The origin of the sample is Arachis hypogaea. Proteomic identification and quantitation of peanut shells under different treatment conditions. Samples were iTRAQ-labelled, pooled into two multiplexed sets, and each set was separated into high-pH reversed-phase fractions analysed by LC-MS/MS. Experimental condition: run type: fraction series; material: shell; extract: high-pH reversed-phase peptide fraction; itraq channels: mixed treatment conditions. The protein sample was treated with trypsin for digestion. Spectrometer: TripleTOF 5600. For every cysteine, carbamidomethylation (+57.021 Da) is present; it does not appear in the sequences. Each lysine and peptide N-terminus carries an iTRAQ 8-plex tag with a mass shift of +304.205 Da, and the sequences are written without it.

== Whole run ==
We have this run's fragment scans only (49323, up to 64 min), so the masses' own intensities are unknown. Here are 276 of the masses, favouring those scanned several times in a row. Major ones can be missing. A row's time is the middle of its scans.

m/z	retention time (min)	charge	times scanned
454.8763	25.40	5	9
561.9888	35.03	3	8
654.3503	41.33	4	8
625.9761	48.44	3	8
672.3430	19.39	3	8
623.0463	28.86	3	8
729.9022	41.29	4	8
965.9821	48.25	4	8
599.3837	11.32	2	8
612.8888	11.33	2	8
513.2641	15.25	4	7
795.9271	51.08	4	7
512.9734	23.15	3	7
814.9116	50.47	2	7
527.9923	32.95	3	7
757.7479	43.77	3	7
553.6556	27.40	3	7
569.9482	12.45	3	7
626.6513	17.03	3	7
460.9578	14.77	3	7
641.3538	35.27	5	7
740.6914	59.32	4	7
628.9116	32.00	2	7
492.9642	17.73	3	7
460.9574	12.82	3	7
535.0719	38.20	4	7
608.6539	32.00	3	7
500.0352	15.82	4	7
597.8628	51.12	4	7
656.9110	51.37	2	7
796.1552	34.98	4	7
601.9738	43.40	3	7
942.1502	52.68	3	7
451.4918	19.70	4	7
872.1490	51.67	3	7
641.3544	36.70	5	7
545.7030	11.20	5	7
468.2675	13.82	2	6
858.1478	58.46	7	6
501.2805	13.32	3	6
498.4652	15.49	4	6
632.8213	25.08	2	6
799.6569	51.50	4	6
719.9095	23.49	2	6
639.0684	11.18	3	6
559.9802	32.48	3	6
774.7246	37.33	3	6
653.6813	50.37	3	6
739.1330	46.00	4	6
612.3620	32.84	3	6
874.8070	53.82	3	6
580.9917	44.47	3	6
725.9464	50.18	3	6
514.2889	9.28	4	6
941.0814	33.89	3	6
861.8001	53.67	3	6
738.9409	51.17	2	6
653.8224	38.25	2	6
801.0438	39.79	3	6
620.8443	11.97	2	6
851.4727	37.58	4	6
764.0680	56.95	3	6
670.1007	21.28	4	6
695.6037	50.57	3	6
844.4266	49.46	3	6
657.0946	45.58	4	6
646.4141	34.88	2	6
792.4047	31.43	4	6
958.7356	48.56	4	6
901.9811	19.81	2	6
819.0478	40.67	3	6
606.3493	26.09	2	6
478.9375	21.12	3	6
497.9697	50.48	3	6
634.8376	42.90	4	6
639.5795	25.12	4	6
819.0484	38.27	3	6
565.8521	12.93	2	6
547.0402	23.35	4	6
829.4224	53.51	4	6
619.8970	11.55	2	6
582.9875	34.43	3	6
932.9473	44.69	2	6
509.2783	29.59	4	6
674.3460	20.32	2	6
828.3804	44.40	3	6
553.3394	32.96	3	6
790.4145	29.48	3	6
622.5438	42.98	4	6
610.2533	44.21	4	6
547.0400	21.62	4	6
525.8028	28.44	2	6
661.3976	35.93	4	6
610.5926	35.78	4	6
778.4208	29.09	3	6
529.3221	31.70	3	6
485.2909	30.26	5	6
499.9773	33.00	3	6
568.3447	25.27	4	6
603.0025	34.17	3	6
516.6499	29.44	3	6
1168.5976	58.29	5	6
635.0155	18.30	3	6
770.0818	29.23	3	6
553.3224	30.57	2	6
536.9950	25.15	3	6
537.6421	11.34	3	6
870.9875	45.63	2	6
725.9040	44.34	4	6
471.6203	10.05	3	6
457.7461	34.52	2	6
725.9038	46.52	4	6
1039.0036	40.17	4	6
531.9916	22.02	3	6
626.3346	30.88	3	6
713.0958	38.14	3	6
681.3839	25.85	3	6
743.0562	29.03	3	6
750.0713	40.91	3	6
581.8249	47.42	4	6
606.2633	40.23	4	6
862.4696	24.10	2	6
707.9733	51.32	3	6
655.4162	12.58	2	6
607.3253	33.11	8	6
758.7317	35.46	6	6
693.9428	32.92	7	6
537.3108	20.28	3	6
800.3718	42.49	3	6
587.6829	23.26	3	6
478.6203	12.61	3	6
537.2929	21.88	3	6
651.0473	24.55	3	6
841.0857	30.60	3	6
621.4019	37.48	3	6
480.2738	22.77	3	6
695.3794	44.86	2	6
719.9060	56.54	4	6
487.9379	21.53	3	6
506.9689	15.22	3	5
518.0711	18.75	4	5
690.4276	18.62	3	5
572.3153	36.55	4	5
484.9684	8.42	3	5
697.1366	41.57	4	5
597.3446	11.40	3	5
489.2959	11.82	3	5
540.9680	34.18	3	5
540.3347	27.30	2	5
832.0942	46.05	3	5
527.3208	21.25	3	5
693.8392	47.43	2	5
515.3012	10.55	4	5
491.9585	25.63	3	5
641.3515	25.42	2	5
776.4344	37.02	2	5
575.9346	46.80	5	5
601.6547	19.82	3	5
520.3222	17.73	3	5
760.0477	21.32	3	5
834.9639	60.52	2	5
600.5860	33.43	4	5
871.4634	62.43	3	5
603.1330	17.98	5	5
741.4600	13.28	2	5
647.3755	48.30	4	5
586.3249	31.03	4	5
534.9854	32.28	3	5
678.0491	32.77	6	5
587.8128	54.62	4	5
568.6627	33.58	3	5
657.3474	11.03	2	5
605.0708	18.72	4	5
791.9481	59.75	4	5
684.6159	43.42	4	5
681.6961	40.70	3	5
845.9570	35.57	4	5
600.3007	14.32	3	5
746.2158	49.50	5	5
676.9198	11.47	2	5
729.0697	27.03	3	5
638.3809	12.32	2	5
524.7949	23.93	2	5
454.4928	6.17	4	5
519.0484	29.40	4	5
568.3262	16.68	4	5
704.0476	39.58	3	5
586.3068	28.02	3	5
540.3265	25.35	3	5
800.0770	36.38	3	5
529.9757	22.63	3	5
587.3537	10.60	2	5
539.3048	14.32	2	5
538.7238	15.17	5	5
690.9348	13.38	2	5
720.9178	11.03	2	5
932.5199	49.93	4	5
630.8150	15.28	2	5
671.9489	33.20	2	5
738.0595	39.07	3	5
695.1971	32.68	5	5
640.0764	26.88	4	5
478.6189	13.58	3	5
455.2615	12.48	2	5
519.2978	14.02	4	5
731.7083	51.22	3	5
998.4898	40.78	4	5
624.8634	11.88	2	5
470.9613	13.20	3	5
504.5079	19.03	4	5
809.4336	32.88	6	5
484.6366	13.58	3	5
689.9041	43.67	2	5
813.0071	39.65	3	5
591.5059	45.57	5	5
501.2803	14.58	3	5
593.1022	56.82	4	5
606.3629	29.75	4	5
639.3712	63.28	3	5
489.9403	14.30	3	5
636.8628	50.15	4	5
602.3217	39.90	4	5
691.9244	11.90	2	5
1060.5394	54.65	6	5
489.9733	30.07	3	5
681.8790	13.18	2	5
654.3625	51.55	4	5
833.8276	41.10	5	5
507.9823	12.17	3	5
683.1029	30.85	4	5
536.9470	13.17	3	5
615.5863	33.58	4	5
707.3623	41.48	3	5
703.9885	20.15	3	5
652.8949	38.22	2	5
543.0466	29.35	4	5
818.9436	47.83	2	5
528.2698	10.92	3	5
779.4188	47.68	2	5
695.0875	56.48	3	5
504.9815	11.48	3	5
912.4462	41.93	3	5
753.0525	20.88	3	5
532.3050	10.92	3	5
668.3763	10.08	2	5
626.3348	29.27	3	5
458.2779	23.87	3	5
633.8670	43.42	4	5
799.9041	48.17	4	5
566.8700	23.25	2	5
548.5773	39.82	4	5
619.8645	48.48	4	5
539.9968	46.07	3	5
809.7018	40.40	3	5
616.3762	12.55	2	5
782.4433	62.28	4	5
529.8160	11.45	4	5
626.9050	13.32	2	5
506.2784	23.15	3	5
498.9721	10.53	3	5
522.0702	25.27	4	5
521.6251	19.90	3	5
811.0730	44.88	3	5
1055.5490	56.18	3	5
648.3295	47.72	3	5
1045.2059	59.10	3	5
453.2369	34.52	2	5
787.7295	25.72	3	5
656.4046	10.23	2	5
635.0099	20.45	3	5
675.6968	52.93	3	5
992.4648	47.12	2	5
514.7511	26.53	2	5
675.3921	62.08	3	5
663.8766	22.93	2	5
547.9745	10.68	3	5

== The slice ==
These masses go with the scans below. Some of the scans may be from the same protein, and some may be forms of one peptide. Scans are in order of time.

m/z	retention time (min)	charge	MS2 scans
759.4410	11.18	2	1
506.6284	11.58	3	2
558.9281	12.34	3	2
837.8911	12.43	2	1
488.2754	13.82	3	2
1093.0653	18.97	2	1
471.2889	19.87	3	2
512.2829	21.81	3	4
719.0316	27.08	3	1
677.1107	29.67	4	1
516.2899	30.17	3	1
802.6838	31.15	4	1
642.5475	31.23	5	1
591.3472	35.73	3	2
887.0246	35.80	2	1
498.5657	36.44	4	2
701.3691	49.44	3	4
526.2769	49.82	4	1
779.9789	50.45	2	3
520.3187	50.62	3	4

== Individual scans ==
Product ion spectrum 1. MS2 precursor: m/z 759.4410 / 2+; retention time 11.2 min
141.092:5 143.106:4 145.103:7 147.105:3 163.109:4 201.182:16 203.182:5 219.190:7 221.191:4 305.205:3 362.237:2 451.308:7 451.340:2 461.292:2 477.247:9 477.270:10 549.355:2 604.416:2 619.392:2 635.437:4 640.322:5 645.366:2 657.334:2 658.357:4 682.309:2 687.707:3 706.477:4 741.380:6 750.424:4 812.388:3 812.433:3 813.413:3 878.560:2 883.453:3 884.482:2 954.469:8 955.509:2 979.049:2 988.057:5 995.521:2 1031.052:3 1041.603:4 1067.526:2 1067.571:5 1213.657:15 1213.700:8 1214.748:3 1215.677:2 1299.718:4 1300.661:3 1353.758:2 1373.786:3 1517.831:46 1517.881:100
Peak assignments:
* 362.237 = b1
* 477.270 = b2
* 635.437 = y3
* 640.322 = b3
* 706.477 = y4
* 741.380 = b4
* 750.424 = precursor-H2O^2+
* 878.560 = y6
* 883.453 = b6
* 954.469 = b7
* 1067.571 = b8
* 1517.881 = precursor
Suggested sequence: GDYTAAALK
Certainty: 90%
Protein: Uridine 5'-monophosphate synthase (Ahy_B04g071909, A0A444ZLZ9)

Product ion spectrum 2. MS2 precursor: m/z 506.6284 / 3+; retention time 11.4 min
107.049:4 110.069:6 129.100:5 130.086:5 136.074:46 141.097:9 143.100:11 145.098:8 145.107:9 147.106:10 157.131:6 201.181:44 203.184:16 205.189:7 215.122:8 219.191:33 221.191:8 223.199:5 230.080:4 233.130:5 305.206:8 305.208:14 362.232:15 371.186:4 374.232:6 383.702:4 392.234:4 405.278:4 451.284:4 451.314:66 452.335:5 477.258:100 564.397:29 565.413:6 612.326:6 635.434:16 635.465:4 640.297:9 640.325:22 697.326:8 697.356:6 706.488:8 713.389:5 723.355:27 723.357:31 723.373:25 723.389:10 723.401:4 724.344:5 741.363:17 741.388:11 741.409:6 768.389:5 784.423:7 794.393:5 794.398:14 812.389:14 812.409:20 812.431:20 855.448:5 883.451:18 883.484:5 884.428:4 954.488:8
The same neutral mass as scan 1, in a different charge state and at about the same time. The peaks in common include scan 1's b1, b2, b3, b4, b6, b7, y3 and y4.
Peak assignments:
* 136.074 = Imm-Y
* 305.208 = tag ion
* 362.232 = b1
* 451.314 = y1
* 477.258 = b2
* 564.397 = y2
* 612.326 = a3
* 635.434 = y3
* 640.325 = b3
* 706.488 = y4
* 723.357 = b4-H2O
* 741.363 = b4
* 794.398 = b5-H2O
* 812.409 = b5
* 855.448 = a6
* 883.451 = b6
* 954.488 = b7
Suggested sequence: GDYTAAALK
Certainty: 99%
Protein: Uridine 5'-monophosphate synthase (Ahy_B04g071909, A0A444ZLZ9)

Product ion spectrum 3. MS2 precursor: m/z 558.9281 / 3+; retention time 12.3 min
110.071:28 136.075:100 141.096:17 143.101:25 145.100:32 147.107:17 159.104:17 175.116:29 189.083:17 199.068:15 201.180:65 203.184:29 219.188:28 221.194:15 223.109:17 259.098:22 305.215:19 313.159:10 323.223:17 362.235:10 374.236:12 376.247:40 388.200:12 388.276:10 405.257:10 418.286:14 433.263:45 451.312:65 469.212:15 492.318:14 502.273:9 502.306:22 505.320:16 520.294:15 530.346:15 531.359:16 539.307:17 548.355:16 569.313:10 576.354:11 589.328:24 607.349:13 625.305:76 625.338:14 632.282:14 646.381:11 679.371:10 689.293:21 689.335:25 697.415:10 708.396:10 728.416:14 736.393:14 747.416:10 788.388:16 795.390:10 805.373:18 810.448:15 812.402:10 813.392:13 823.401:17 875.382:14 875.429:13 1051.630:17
Peak assignments:
* 136.075 = Imm-Y
* 175.116 = y1
* 433.263 = b1
* 469.212 = y3
* 520.294 = b2
* 589.328 = b3-H2O
* 632.282 = y4
* 689.293 = y5
* 805.373 = b5-H2O
* 823.401 = b5
Suggested sequence: QSSESYGYFM(ox)R
Certainty: 99%
Protein: SHSP domain-containing protein (Ahy_B07g088599, A0A444YEY7)

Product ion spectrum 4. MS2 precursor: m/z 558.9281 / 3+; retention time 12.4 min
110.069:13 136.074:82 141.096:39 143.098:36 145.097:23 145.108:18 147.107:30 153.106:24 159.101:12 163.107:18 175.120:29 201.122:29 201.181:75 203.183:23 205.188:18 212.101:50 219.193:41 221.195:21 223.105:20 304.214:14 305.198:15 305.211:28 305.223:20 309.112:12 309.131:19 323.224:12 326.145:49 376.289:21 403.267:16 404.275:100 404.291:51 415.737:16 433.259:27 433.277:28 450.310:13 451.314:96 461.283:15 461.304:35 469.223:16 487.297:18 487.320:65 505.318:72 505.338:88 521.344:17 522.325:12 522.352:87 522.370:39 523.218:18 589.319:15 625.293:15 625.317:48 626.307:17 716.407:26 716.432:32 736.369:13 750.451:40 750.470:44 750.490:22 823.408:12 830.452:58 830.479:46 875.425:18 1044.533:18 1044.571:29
The same precursor as scan 3 and at about the same time. Shared peaks include scan 3's b5, y1 and y3.
Peak assignments:
* 136.074 = Imm-Y
* 175.120 = y1
* 305.211 = tag ion
* 433.277 = b1
* 469.223 = y3
* 589.319 = b3-H2O
* 736.369 = b4
* 823.408 = b5
Suggested sequence: QSSESYGYFM(ox)R
Certainty: 90%
Protein: SHSP domain-containing protein (Ahy_B07g088599, A0A444YEY7)

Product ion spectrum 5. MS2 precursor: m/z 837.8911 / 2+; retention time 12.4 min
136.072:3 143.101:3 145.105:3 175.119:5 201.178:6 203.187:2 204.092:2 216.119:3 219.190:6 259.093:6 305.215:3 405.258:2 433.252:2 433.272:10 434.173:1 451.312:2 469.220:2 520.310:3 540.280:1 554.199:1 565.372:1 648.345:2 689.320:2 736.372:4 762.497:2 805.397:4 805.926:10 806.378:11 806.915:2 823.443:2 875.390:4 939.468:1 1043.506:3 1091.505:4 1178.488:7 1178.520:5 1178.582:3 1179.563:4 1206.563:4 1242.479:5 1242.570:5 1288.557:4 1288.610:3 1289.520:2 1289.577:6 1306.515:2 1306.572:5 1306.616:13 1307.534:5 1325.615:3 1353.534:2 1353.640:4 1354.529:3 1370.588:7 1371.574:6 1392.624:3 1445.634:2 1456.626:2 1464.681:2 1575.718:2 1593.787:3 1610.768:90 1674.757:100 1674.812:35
Same neutral mass as scan 3, at another charge and at about the same time. The peaks in common include that scan's b1, y1 and y3.
Peak assignments:
* 175.119 = y1
* 305.215 = tag ion
* 433.272 = b1
* 469.220 = y3
* 520.310 = b2
* 689.320 = y5
* 736.372 = b4
* 805.397 = b5-H2O
* 806.378 = b5-NH3
* 1043.506 = b7
* 1178.520 = y10-CH4SO
* 1206.563 = b8
* 1353.640 = b9
Suggested sequence: QSSESYGYFM(ox)R
Certainty: 90%
Protein: SHSP domain-containing protein (Ahy_B07g088599, A0A444YEY7)

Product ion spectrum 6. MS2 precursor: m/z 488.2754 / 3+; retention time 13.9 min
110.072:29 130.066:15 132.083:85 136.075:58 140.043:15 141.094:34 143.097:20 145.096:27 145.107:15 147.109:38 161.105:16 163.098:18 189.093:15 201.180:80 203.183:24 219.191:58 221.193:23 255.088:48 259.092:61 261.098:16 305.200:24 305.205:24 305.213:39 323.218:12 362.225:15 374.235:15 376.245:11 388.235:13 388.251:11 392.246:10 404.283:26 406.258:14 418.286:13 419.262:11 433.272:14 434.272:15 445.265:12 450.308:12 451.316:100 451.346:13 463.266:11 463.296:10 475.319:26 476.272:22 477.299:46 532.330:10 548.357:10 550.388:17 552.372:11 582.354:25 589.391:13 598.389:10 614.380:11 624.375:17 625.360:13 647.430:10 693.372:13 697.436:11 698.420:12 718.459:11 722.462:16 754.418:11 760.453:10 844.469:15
Peak assignments:
* 305.213 = tag ion
* 406.258 = b1
* 451.316 = y1
* 477.299 = b2
* 582.354 = y2
* 624.375 = b3
Suggested sequence: TAFEQMK
Certainty: 55%
Protein: AAA+ ATPase domain-containing protein (Ahy_A09g044176, A0A445BJM4), if the peptide is right

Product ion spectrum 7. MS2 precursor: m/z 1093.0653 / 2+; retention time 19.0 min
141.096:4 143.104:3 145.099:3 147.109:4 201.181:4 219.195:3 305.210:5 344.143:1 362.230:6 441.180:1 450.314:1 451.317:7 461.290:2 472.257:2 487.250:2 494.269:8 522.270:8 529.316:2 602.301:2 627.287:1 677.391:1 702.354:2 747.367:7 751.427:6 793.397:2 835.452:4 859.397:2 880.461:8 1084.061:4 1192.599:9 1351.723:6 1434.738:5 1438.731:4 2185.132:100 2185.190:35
Peak assignments:
* 305.210 = tag ion
* 362.230 = b1
* 451.317 = y1
* 494.269 = a2
* 522.270 = b2
* 747.367 = b4
* 751.427 = y4
* 880.461 = y5
* 1084.061 = precursor-H2O^2+
* 1351.723 = y9
* 1438.731 = y10
Suggested sequence: GCPQSPFNIEGNEK
Certainty: 99%
Protein: Serine protease (Ahy_B05g079241, A0A444Z9A2)

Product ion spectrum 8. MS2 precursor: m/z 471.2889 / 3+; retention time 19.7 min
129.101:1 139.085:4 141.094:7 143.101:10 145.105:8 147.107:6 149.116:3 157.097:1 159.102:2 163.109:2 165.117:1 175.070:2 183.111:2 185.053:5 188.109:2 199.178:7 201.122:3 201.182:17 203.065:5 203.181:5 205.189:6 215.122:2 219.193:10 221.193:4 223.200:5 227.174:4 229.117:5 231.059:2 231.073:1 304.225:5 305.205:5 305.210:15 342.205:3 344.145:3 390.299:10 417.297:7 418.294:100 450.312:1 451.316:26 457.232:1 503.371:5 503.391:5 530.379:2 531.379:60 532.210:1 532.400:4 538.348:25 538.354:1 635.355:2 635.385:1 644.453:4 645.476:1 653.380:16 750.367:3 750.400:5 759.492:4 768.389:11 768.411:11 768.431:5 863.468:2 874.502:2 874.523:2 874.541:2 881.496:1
Peak assignments:
* 175.070 = int DS-CO
* 185.053 = int DS-H2O
* 199.178 = int LL-CO
* 201.122 = int LD-CO
* 203.065 = int DS
* 227.174 = int LL
* 229.117 = int LD
* 231.059 = int DD
* 305.210 = tag ion
* 344.145 = int LDD
* 390.299 = a1
* 418.294 = b1
* 451.316 = y1
* 503.391 = a2
* 531.379 = b2
* 538.348 = y2
* 635.355 = y3-H2O
* 644.453 = b3
* 653.380 = y3
* 750.400 = y4-H2O
* 759.492 = b4
* 768.411 = y4
* 863.468 = y5-H2O
* 874.523 = b5
* 881.496 = y5
Suggested sequence: LLLDDSK
Certainty: 90%
Protein: Alpha-mannosidase (Ahy_A06g029474, A0A445CTA4)

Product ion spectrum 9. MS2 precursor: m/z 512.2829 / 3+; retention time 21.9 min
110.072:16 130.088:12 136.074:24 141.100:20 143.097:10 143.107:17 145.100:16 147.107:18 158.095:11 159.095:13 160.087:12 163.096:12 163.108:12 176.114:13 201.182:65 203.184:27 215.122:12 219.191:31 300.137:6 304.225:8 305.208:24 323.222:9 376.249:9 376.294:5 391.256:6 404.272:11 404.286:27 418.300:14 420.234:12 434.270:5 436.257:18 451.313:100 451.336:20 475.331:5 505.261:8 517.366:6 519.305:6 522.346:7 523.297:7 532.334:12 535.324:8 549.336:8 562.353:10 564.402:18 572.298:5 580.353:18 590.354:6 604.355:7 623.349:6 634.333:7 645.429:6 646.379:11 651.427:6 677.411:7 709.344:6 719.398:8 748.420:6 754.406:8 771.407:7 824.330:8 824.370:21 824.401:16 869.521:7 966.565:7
Peak assignments:
* 404.286 = b1
* 451.313 = y1
* 522.346 = y2
* 535.324 = b2
* 604.355 = b3-H2O
* 748.420 = y4-H2O
Suggested sequence: VMSFEDAK
Certainty: 40%
Other possibilities: LVYCDEK - 10%
The evidence is split between these peptides.
Protein: non-specific serine/threonine protein kinase (DS421_19g663290, A0A6B9VD86), if the peptide is right

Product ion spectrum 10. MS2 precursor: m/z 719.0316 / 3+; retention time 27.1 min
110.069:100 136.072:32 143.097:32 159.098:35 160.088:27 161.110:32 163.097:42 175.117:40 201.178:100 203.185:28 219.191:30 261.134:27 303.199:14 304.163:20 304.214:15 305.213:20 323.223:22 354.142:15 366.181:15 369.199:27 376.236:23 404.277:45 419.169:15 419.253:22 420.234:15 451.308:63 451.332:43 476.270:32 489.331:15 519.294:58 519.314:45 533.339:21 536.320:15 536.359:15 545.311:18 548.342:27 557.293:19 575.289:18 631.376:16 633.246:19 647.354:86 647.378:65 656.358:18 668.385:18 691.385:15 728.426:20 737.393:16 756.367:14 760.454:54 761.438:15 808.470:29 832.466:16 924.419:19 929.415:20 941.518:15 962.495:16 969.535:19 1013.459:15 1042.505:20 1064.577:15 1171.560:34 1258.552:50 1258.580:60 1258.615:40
Peak assignments:
* 110.069 = Imm-H
* 175.117 = y1
* 305.213 = tag ion
* 354.142 = int HSE
* 404.277 = b1
* 519.314 = b2
* 557.293 = b7^2+
* 647.378 = b3
* 760.454 = b4
* 929.415 = y8
* 1042.505 = y9
* 1171.560 = y10
* 1258.580 = y11
Suggested sequence: VDQLHSEIN(-nh3)GTEWSPR
Certainty: 65%
Protein: SHSP domain-containing protein (Ahy_B07g088599, A0A444YEY7), if the peptide is right

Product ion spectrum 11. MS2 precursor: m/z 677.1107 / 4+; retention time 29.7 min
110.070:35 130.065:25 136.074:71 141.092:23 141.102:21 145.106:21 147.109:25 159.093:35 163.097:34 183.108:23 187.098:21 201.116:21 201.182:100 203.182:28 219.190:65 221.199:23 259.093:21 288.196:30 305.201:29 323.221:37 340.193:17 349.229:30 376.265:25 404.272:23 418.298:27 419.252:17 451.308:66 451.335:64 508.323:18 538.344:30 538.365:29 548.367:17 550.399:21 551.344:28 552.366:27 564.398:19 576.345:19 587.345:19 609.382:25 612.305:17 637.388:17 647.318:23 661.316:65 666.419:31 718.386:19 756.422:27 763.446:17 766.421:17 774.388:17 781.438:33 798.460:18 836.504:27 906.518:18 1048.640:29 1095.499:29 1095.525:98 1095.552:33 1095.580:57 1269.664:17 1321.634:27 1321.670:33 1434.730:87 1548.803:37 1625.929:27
Peak assignments:
* 136.074 = Imm-Y
* 305.201 = y3^2+
* 538.344 = y2
* 576.345 = b2
* 609.382 = y3
* 661.316 = b9^2+
* 666.419 = y4
* 781.438 = y5
* 1095.525 = b7
* 1321.634 = b9
* 1434.730 = b10
Suggested sequence: RDGYPSDPELIYLTDGASK
Certainty: 90%
Protein: Aminotransferase class I/classII large domain-containing protein (Ahy_A05g025185, A0A444Z767)

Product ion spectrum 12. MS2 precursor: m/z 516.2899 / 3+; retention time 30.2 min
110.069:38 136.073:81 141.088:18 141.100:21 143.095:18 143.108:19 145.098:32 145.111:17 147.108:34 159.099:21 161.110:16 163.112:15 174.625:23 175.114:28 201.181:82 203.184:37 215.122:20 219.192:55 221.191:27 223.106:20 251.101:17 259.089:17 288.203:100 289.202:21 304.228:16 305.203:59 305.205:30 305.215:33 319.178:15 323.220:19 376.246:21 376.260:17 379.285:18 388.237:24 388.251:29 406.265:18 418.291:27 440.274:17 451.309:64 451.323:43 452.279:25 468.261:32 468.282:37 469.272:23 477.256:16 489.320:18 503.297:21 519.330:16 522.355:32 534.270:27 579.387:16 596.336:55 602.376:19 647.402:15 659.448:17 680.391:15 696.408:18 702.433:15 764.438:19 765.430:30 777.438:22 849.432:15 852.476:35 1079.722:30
Peak assignments: -
Suggested sequence: no reliable match

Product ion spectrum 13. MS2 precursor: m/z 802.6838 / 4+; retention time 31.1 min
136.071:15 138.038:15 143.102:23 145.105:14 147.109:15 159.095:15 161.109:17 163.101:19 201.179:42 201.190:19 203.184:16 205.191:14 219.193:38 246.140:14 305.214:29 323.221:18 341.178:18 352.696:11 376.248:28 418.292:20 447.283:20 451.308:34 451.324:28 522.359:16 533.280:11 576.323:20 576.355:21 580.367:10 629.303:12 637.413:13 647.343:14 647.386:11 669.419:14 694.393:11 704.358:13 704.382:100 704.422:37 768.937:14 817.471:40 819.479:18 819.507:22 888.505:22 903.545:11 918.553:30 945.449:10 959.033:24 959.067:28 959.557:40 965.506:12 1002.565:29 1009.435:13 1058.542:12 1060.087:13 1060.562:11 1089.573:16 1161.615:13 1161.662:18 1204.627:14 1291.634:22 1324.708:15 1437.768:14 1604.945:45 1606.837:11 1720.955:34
Peak assignments:
* 305.214 = tag ion
* 376.248 = b1
* 447.283 = b2
* 451.324 = y1
* 522.359 = y2
* 576.323 = b3
* 576.355 = y3-NH3
* 704.382 = b5
* 817.471 = b6
* 888.505 = b7
* 959.033 = y15^2+
* 1002.565 = y16^2+
* 1204.627 = b10
* 1291.634 = b11
* 1437.768 = y10
* 1720.955 = y13
Suggested sequence: AAEAGIADSNSPVAIVRPAEFEDAAK
Certainty: 90%
Protein: Apyrase (Ahy_B06g084342, A0A444YRM8)

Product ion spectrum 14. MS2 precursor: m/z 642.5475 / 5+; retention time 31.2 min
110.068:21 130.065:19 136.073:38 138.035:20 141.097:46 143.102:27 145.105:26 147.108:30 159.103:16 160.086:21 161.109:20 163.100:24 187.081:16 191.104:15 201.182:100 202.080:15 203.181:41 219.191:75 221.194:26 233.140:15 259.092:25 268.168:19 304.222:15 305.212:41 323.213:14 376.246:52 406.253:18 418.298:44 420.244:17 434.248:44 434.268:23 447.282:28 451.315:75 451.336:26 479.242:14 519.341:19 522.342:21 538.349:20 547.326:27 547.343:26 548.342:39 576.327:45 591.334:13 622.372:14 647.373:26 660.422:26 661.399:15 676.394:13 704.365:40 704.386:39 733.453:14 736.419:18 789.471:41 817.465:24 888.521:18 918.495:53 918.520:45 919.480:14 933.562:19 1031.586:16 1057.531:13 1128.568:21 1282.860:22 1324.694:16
Peak assignments:
* 305.212 = tag ion
* 376.246 = b1
* 447.282 = b2
* 451.315 = y1
* 548.342 = a3
* 576.327 = b3
* 647.373 = b4
* 676.394 = a5
* 704.386 = b5
* 789.471 = a6
* 817.465 = b6
* 888.521 = b7
Suggested sequence: AAEAGIADSNSPVAIVRPAEFEDAAK as its M+1 isotope
Certainty: 60%
Other possibilities: AAEAGIADSN(deam)SPVAIVRPAEFEDAAK - 25%
The extra dalton could be deamidation or an isotope peak.
Protein: Apyrase (Ahy_B06g084342, A0A444YRM8)

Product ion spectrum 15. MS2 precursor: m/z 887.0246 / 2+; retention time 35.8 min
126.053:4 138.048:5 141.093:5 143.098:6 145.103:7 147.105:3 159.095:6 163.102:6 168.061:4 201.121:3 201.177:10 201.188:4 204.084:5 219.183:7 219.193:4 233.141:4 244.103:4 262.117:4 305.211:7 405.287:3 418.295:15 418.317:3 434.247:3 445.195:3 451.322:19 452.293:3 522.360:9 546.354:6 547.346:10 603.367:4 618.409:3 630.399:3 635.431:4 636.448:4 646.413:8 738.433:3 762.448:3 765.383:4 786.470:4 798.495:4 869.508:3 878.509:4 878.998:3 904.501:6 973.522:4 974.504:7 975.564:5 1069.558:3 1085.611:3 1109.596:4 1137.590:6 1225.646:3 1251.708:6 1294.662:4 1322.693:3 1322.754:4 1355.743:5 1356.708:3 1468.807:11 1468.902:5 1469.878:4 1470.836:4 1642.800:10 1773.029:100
Peak assignments:
* 305.211 = tag ion
* 418.295 = b1
* 451.322 = y1
* 522.360 = y2
* 546.354 = b2
* 603.367 = b3
* 618.409 = y3-NH3
* 635.431 = y3
* 798.495 = y4
* 1109.596 = a7
* 1137.590 = b7
Suggested sequence: LQGWNAYLAK as its M+1 isotope
Certainty: 99%
Protein: Uridine 5'-monophosphate synthase (Ahy_B04g071909, A0A444ZLZ9)

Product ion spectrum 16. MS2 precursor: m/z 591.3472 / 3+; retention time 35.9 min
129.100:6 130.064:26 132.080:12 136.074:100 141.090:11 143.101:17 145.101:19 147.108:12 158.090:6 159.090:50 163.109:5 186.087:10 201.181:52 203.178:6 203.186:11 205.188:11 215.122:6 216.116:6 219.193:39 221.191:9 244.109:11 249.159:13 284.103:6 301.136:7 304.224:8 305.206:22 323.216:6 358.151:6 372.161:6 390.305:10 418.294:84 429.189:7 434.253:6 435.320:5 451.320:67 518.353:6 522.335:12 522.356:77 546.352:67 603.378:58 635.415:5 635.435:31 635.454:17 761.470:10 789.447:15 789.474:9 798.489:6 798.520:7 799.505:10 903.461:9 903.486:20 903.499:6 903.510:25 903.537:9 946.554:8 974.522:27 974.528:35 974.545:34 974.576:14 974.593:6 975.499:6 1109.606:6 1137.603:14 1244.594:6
Peak assignments:
* 136.074 = Imm-Y
* 158.090 = int QG-CO
* 159.090 = Imm-W
* 186.087 = int QG
* 244.109 = int GW
* 358.151 = int GWN
* 390.305 = a1
* 418.294 = b1
* 429.189 = int GWNA
* 451.320 = y1
* 518.353 = a2
* 522.356 = y2
* 546.352 = b2
* 603.378 = b3
* 635.435 = y3
* 789.447 = b4
* 798.489 = y4
* 903.499 = b5
* 974.528 = b6
* 1109.606 = a7
* 1137.603 = b7
Suggested sequence: LQGWNAYLAK
Certainty: 99%
Protein: Uridine 5'-monophosphate synthase (Ahy_B04g071909, A0A444ZLZ9)

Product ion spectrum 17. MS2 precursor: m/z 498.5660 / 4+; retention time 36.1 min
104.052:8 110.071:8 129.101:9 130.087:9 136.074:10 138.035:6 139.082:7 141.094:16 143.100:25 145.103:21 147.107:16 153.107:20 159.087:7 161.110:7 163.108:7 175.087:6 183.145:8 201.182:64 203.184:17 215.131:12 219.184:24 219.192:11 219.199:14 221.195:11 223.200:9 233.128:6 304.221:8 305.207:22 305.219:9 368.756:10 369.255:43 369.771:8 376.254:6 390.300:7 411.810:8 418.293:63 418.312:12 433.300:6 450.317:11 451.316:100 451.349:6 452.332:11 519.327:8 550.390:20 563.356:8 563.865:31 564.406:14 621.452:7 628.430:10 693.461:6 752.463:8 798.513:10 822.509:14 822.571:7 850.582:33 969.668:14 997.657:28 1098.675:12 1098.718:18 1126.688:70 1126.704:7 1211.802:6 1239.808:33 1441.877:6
Peak assignments:
* 104.052 = Imm-M
* 369.255 = b1^2+
* 451.316 = y1
* 550.390 = y2
* 563.865 = b4^2+
* 752.463 = y4
* 850.582 = b2
* 969.668 = a3
* 997.657 = b3
* 1126.704 = b4
* 1211.802 = a5
* 1239.808 = b5
* 1441.877 = b7
Suggested sequence: KLFEIMAVK
Certainty: 99%
Protein: Uridine 5'-monophosphate synthase (Ahy_B04g071909, A0A444ZLZ9)

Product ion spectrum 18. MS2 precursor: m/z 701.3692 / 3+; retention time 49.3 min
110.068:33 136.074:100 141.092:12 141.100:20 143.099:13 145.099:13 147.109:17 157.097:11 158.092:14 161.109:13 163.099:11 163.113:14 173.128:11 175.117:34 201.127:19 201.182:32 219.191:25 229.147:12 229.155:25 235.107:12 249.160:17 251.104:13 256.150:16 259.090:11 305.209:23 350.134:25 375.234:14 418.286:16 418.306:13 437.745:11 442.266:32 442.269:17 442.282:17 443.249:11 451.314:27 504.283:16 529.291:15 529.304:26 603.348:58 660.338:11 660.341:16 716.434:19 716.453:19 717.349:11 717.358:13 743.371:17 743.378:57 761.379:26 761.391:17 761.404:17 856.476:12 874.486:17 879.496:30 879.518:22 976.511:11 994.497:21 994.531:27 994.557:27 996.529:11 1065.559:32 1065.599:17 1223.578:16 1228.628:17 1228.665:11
Peak assignments:
* 136.074 = Imm-Y
* 158.092 = y1-NH3
* 175.117 = y1
* 235.107 = int YA
* 256.150 = b2-H2O^2+
* 350.134 = int YAD
* 375.234 = y3
* 437.745 = b5^2+
* 442.269 = b1
* 504.283 = y4
* 529.304 = b2
* 603.348 = y5
* 660.341 = b3
* 716.434 = y6
* 743.378 = b4-H2O
* 761.391 = b4
* 856.476 = b5-H2O
* 874.486 = b5
* 879.496 = y7
* 976.511 = y8-H2O
* 994.531 = y8
* 1065.559 = y9
* 1228.628 = y10
Suggested sequence: HSMTLYADYIVESLR
Certainty: 99%
Protein: inorganic diphosphatase (Ahy_B06g082007, A0A444YMT7)

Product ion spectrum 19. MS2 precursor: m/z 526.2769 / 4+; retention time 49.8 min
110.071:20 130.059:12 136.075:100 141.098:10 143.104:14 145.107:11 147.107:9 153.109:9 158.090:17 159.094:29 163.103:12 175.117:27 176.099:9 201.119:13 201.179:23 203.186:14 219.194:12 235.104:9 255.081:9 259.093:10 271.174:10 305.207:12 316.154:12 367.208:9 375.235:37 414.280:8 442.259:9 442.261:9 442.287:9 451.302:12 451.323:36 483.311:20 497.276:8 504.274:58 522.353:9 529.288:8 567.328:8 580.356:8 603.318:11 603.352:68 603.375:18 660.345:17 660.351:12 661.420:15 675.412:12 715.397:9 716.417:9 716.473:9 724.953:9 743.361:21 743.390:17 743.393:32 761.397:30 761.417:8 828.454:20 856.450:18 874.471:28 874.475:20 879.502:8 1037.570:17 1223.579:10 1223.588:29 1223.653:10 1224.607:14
Same neutral mass as scan 18, at another charge. Recurring here: that scan's b4, b5, y1, y3, y4, y5, y6 and y7.
Peak assignments:
* 110.071 = Imm-H
* 136.075 = Imm-Y
* 158.090 = y1-NH3
* 175.117 = y1
* 271.174 = y2-NH3
* 375.235 = y3
* 414.280 = a1
* 504.274 = y4
* 603.352 = y5
* 660.345 = b3
* 716.417 = y6
* 743.390 = b4-H2O
* 761.397 = b4
* 856.450 = b5-H2O
* 874.475 = b5
* 879.502 = y7
* 1223.588 = b8
Suggested sequence: HSMTLYADYIVESLR
Certainty: 99%
Protein: inorganic diphosphatase (Ahy_B06g082007, A0A444YMT7)

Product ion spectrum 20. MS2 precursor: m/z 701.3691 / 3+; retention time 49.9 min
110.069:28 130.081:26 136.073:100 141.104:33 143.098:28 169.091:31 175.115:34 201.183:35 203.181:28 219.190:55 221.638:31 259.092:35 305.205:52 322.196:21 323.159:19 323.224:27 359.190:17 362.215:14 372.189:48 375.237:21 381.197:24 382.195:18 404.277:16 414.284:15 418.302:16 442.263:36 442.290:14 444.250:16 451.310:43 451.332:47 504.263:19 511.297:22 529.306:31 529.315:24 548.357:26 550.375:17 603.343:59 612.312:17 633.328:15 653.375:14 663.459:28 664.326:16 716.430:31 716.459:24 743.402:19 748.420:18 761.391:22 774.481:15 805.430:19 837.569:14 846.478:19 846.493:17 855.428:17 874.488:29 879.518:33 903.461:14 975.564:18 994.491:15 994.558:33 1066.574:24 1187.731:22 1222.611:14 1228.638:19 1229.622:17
Same precursor as scan 18. Shared peaks include that scan's b1, b2, b4, b5, y3, y5, y6 and y10.
Peak assignments:
* 110.069 = Imm-H
* 136.073 = Imm-Y
* 221.638 = b1^2+
* 372.189 = b4-H2O^2+
* 375.237 = y3
* 381.197 = b4^2+
* 414.284 = a1
* 442.263 = b1
* 511.297 = b2-H2O
* 529.306 = b2
* 603.343 = y5
* 612.312 = b8^2+
* 716.430 = y6
* 761.391 = b4
* 846.478 = a5
* 855.428 = b12-H2O^2+
* 874.488 = b5
* 1228.638 = y10
Suggested sequence: HSMTLYADYIVESLR
Certainty: 99%
Protein: inorganic diphosphatase (Ahy_B06g082007, A0A444YMT7)

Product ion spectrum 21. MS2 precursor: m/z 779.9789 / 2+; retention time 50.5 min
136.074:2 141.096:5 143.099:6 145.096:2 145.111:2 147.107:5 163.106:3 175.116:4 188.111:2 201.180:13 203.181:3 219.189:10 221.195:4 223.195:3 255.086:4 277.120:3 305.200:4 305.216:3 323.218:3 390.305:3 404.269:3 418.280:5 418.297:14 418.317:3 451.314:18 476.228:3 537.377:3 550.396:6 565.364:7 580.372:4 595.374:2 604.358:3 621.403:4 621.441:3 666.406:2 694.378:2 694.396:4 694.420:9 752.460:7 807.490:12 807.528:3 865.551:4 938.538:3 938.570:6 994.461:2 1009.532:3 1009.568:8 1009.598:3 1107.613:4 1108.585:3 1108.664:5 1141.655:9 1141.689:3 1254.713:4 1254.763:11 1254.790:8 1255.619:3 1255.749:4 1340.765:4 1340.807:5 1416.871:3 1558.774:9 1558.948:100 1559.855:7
Relative to scan 17, this peptide measures about 432.29 Da lighter. Shared peaks include scan 17's y1, y2 and y4. Shifted by that mass: that scan's b2 to 418.297 (b1 here), b3 to 565.364 (b2 here), b4 to 694.396 (b3 here), b7 to 1009.568 (b6 here).
Peak assignments:
* 390.305 = a1
* 418.297 = b1
* 451.314 = y1
* 537.377 = a2
* 550.396 = y2
* 565.364 = b2
* 666.406 = a3
* 694.396 = b3
* 752.460 = y4
* 807.490 = b4
* 865.551 = y5
* 938.538 = b5
* 1009.568 = b6
* 1141.655 = y7
* 1558.948 = precursor
Suggested sequence: LFEIMAVK
Certainty: 99%
Protein: Uridine 5'-monophosphate synthase (Ahy_B04g071909, A0A444ZLZ9)

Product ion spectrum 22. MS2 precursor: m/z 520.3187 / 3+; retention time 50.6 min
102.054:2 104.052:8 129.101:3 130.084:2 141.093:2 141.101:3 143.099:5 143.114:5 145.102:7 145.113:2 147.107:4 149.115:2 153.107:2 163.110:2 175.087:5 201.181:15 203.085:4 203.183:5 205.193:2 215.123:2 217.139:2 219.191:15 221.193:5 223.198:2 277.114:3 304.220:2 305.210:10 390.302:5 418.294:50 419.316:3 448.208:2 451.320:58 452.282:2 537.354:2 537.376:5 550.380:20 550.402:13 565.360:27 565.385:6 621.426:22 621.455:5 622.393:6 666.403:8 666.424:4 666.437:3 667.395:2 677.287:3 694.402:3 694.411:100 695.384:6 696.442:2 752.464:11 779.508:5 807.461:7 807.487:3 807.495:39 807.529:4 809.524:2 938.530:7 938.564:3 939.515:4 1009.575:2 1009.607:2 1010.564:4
The same neutral mass as scan 21, at another charge and at about the same time. Shared peaks include that scan's b1, b2, b3, b4, b5, b6, y1 and y4.
Peak assignments:
* 102.054 = Imm-E
* 104.052 = Imm-M
* 203.085 = int MA
* 390.302 = a1
* 418.294 = b1
* 451.320 = y1
* 537.376 = a2
* 550.380 = y2
* 565.360 = b2
* 621.426 = y3
* 666.403 = a3
* 694.411 = b3
* 752.464 = y4
* 807.495 = b4
* 938.530 = b5
* 1009.575 = b6
Suggested sequence: LFEIMAVK
Certainty: 99%
Protein: Uridine 5'-monophosphate synthase (Ahy_B04g071909, A0A444ZLZ9)

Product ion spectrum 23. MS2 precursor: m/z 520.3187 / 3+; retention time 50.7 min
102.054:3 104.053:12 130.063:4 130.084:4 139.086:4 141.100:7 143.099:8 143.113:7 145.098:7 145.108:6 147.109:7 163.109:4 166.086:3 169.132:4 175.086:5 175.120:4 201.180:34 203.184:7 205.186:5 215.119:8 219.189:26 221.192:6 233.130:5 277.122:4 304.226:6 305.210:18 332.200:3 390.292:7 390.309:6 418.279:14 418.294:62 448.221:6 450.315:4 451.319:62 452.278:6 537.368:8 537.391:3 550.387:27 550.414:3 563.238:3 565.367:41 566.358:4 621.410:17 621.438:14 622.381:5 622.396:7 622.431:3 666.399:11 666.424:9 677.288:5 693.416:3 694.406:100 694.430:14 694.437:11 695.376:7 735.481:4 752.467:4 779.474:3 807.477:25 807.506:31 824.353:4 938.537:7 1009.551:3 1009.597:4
The same precursor as scan 22 and at about the same time. Shared peaks include that scan's b1, b2, b3, b4, b5, y1, y2 and y4.
Peak assignments:
* 102.054 = Imm-E
* 104.053 = Imm-M
* 305.210 = tag ion
* 332.200 = y6^3+
* 390.309 = a1
* 418.294 = b1
* 451.319 = y1
* 537.368 = a2
* 550.387 = y2
* 565.367 = b2
* 666.424 = a3
* 694.406 = b3
* 752.467 = y4
* 807.477 = b4
* 938.537 = b5
* 1009.551 = b6
Suggested sequence: LFEIMAVK
Certainty: 99%
Protein: Uridine 5'-monophosphate synthase (Ahy_B04g071909, A0A444ZLZ9)

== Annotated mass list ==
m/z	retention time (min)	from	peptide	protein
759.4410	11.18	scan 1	GDYTAAALK	Uridine 5'-monophosphate synthase (A0A444ZLZ9)
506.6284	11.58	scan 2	GDYTAAALK	Uridine 5'-monophosphate synthase (A0A444ZLZ9)
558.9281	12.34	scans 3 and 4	QSSESYGYFM(ox)R	SHSP domain-containing protein (A0A444YEY7)
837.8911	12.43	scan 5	QSSESYGYFM(ox)R	SHSP domain-containing protein (A0A444YEY7)
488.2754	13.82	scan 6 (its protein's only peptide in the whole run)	TAFEQMK (uncertain)	AAA+ ATPase domain-containing protein (A0A445BJM4), if the peptide is right (rests on one peptide)
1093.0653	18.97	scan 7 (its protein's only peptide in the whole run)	GCPQSPFNIEGNEK	Serine protease (A0A444Z9A2) (rests on one peptide)
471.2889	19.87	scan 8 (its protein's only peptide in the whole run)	LLLDDSK	Alpha-mannosidase (A0A445CTA4) (rests on one peptide)
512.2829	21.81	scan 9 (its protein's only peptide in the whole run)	VMSFEDAK (only a guess)	non-specific serine/threonine protein kinase (A0A6B9VD86), if the peptide is right (rests on one peptide)
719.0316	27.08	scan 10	VDQLHSEIN(-nh3)GTEWSPR (uncertain)	SHSP domain-containing protein (A0A444YEY7), if the peptide is right
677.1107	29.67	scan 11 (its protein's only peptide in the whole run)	RDGYPSDPELIYLTDGASK	Aminotransferase class I/classII large domain-containing protein (A0A444Z767) (rests on one peptide)
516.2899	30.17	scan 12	unknown	-
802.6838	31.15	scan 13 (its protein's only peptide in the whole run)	AAEAGIADSNSPVAIVRPAEFEDAAK	Apyrase (A0A444YRM8) (rests on one peptide)
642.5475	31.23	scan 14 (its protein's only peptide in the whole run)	AAEAGIADSNSPVAIVRPAEFEDAAK as its M+1 isotope (uncertain)	Apyrase (A0A444YRM8) (rests on one peptide)
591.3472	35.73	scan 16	LQGWNAYLAK	Uridine 5'-monophosphate synthase (A0A444ZLZ9)
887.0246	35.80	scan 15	LQGWNAYLAK as its M+1 isotope	Uridine 5'-monophosphate synthase (A0A444ZLZ9)
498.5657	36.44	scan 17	KLFEIMAVK	Uridine 5'-monophosphate synthase (A0A444ZLZ9)
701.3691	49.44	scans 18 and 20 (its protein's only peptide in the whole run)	HSMTLYADYIVESLR	inorganic diphosphatase (A0A444YMT7) (rests on one peptide)
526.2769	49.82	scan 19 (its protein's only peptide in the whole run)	HSMTLYADYIVESLR	inorganic diphosphatase (A0A444YMT7) (rests on one peptide)
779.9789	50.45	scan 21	LFEIMAVK	Uridine 5'-monophosphate synthase (A0A444ZLZ9)
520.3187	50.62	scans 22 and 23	LFEIMAVK	Uridine 5'-monophosphate synthase (A0A444ZLZ9)

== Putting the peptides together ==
- Scans 1, 2, 15, 16, 17, 21, 22 and 23: 4 peptides of Uridine 5'-monophosphate synthase (Ahy_B04g071909, A0A444ZLZ9). These scans cover residues 279-287, 417-425 and 510-519 of its 521 residues.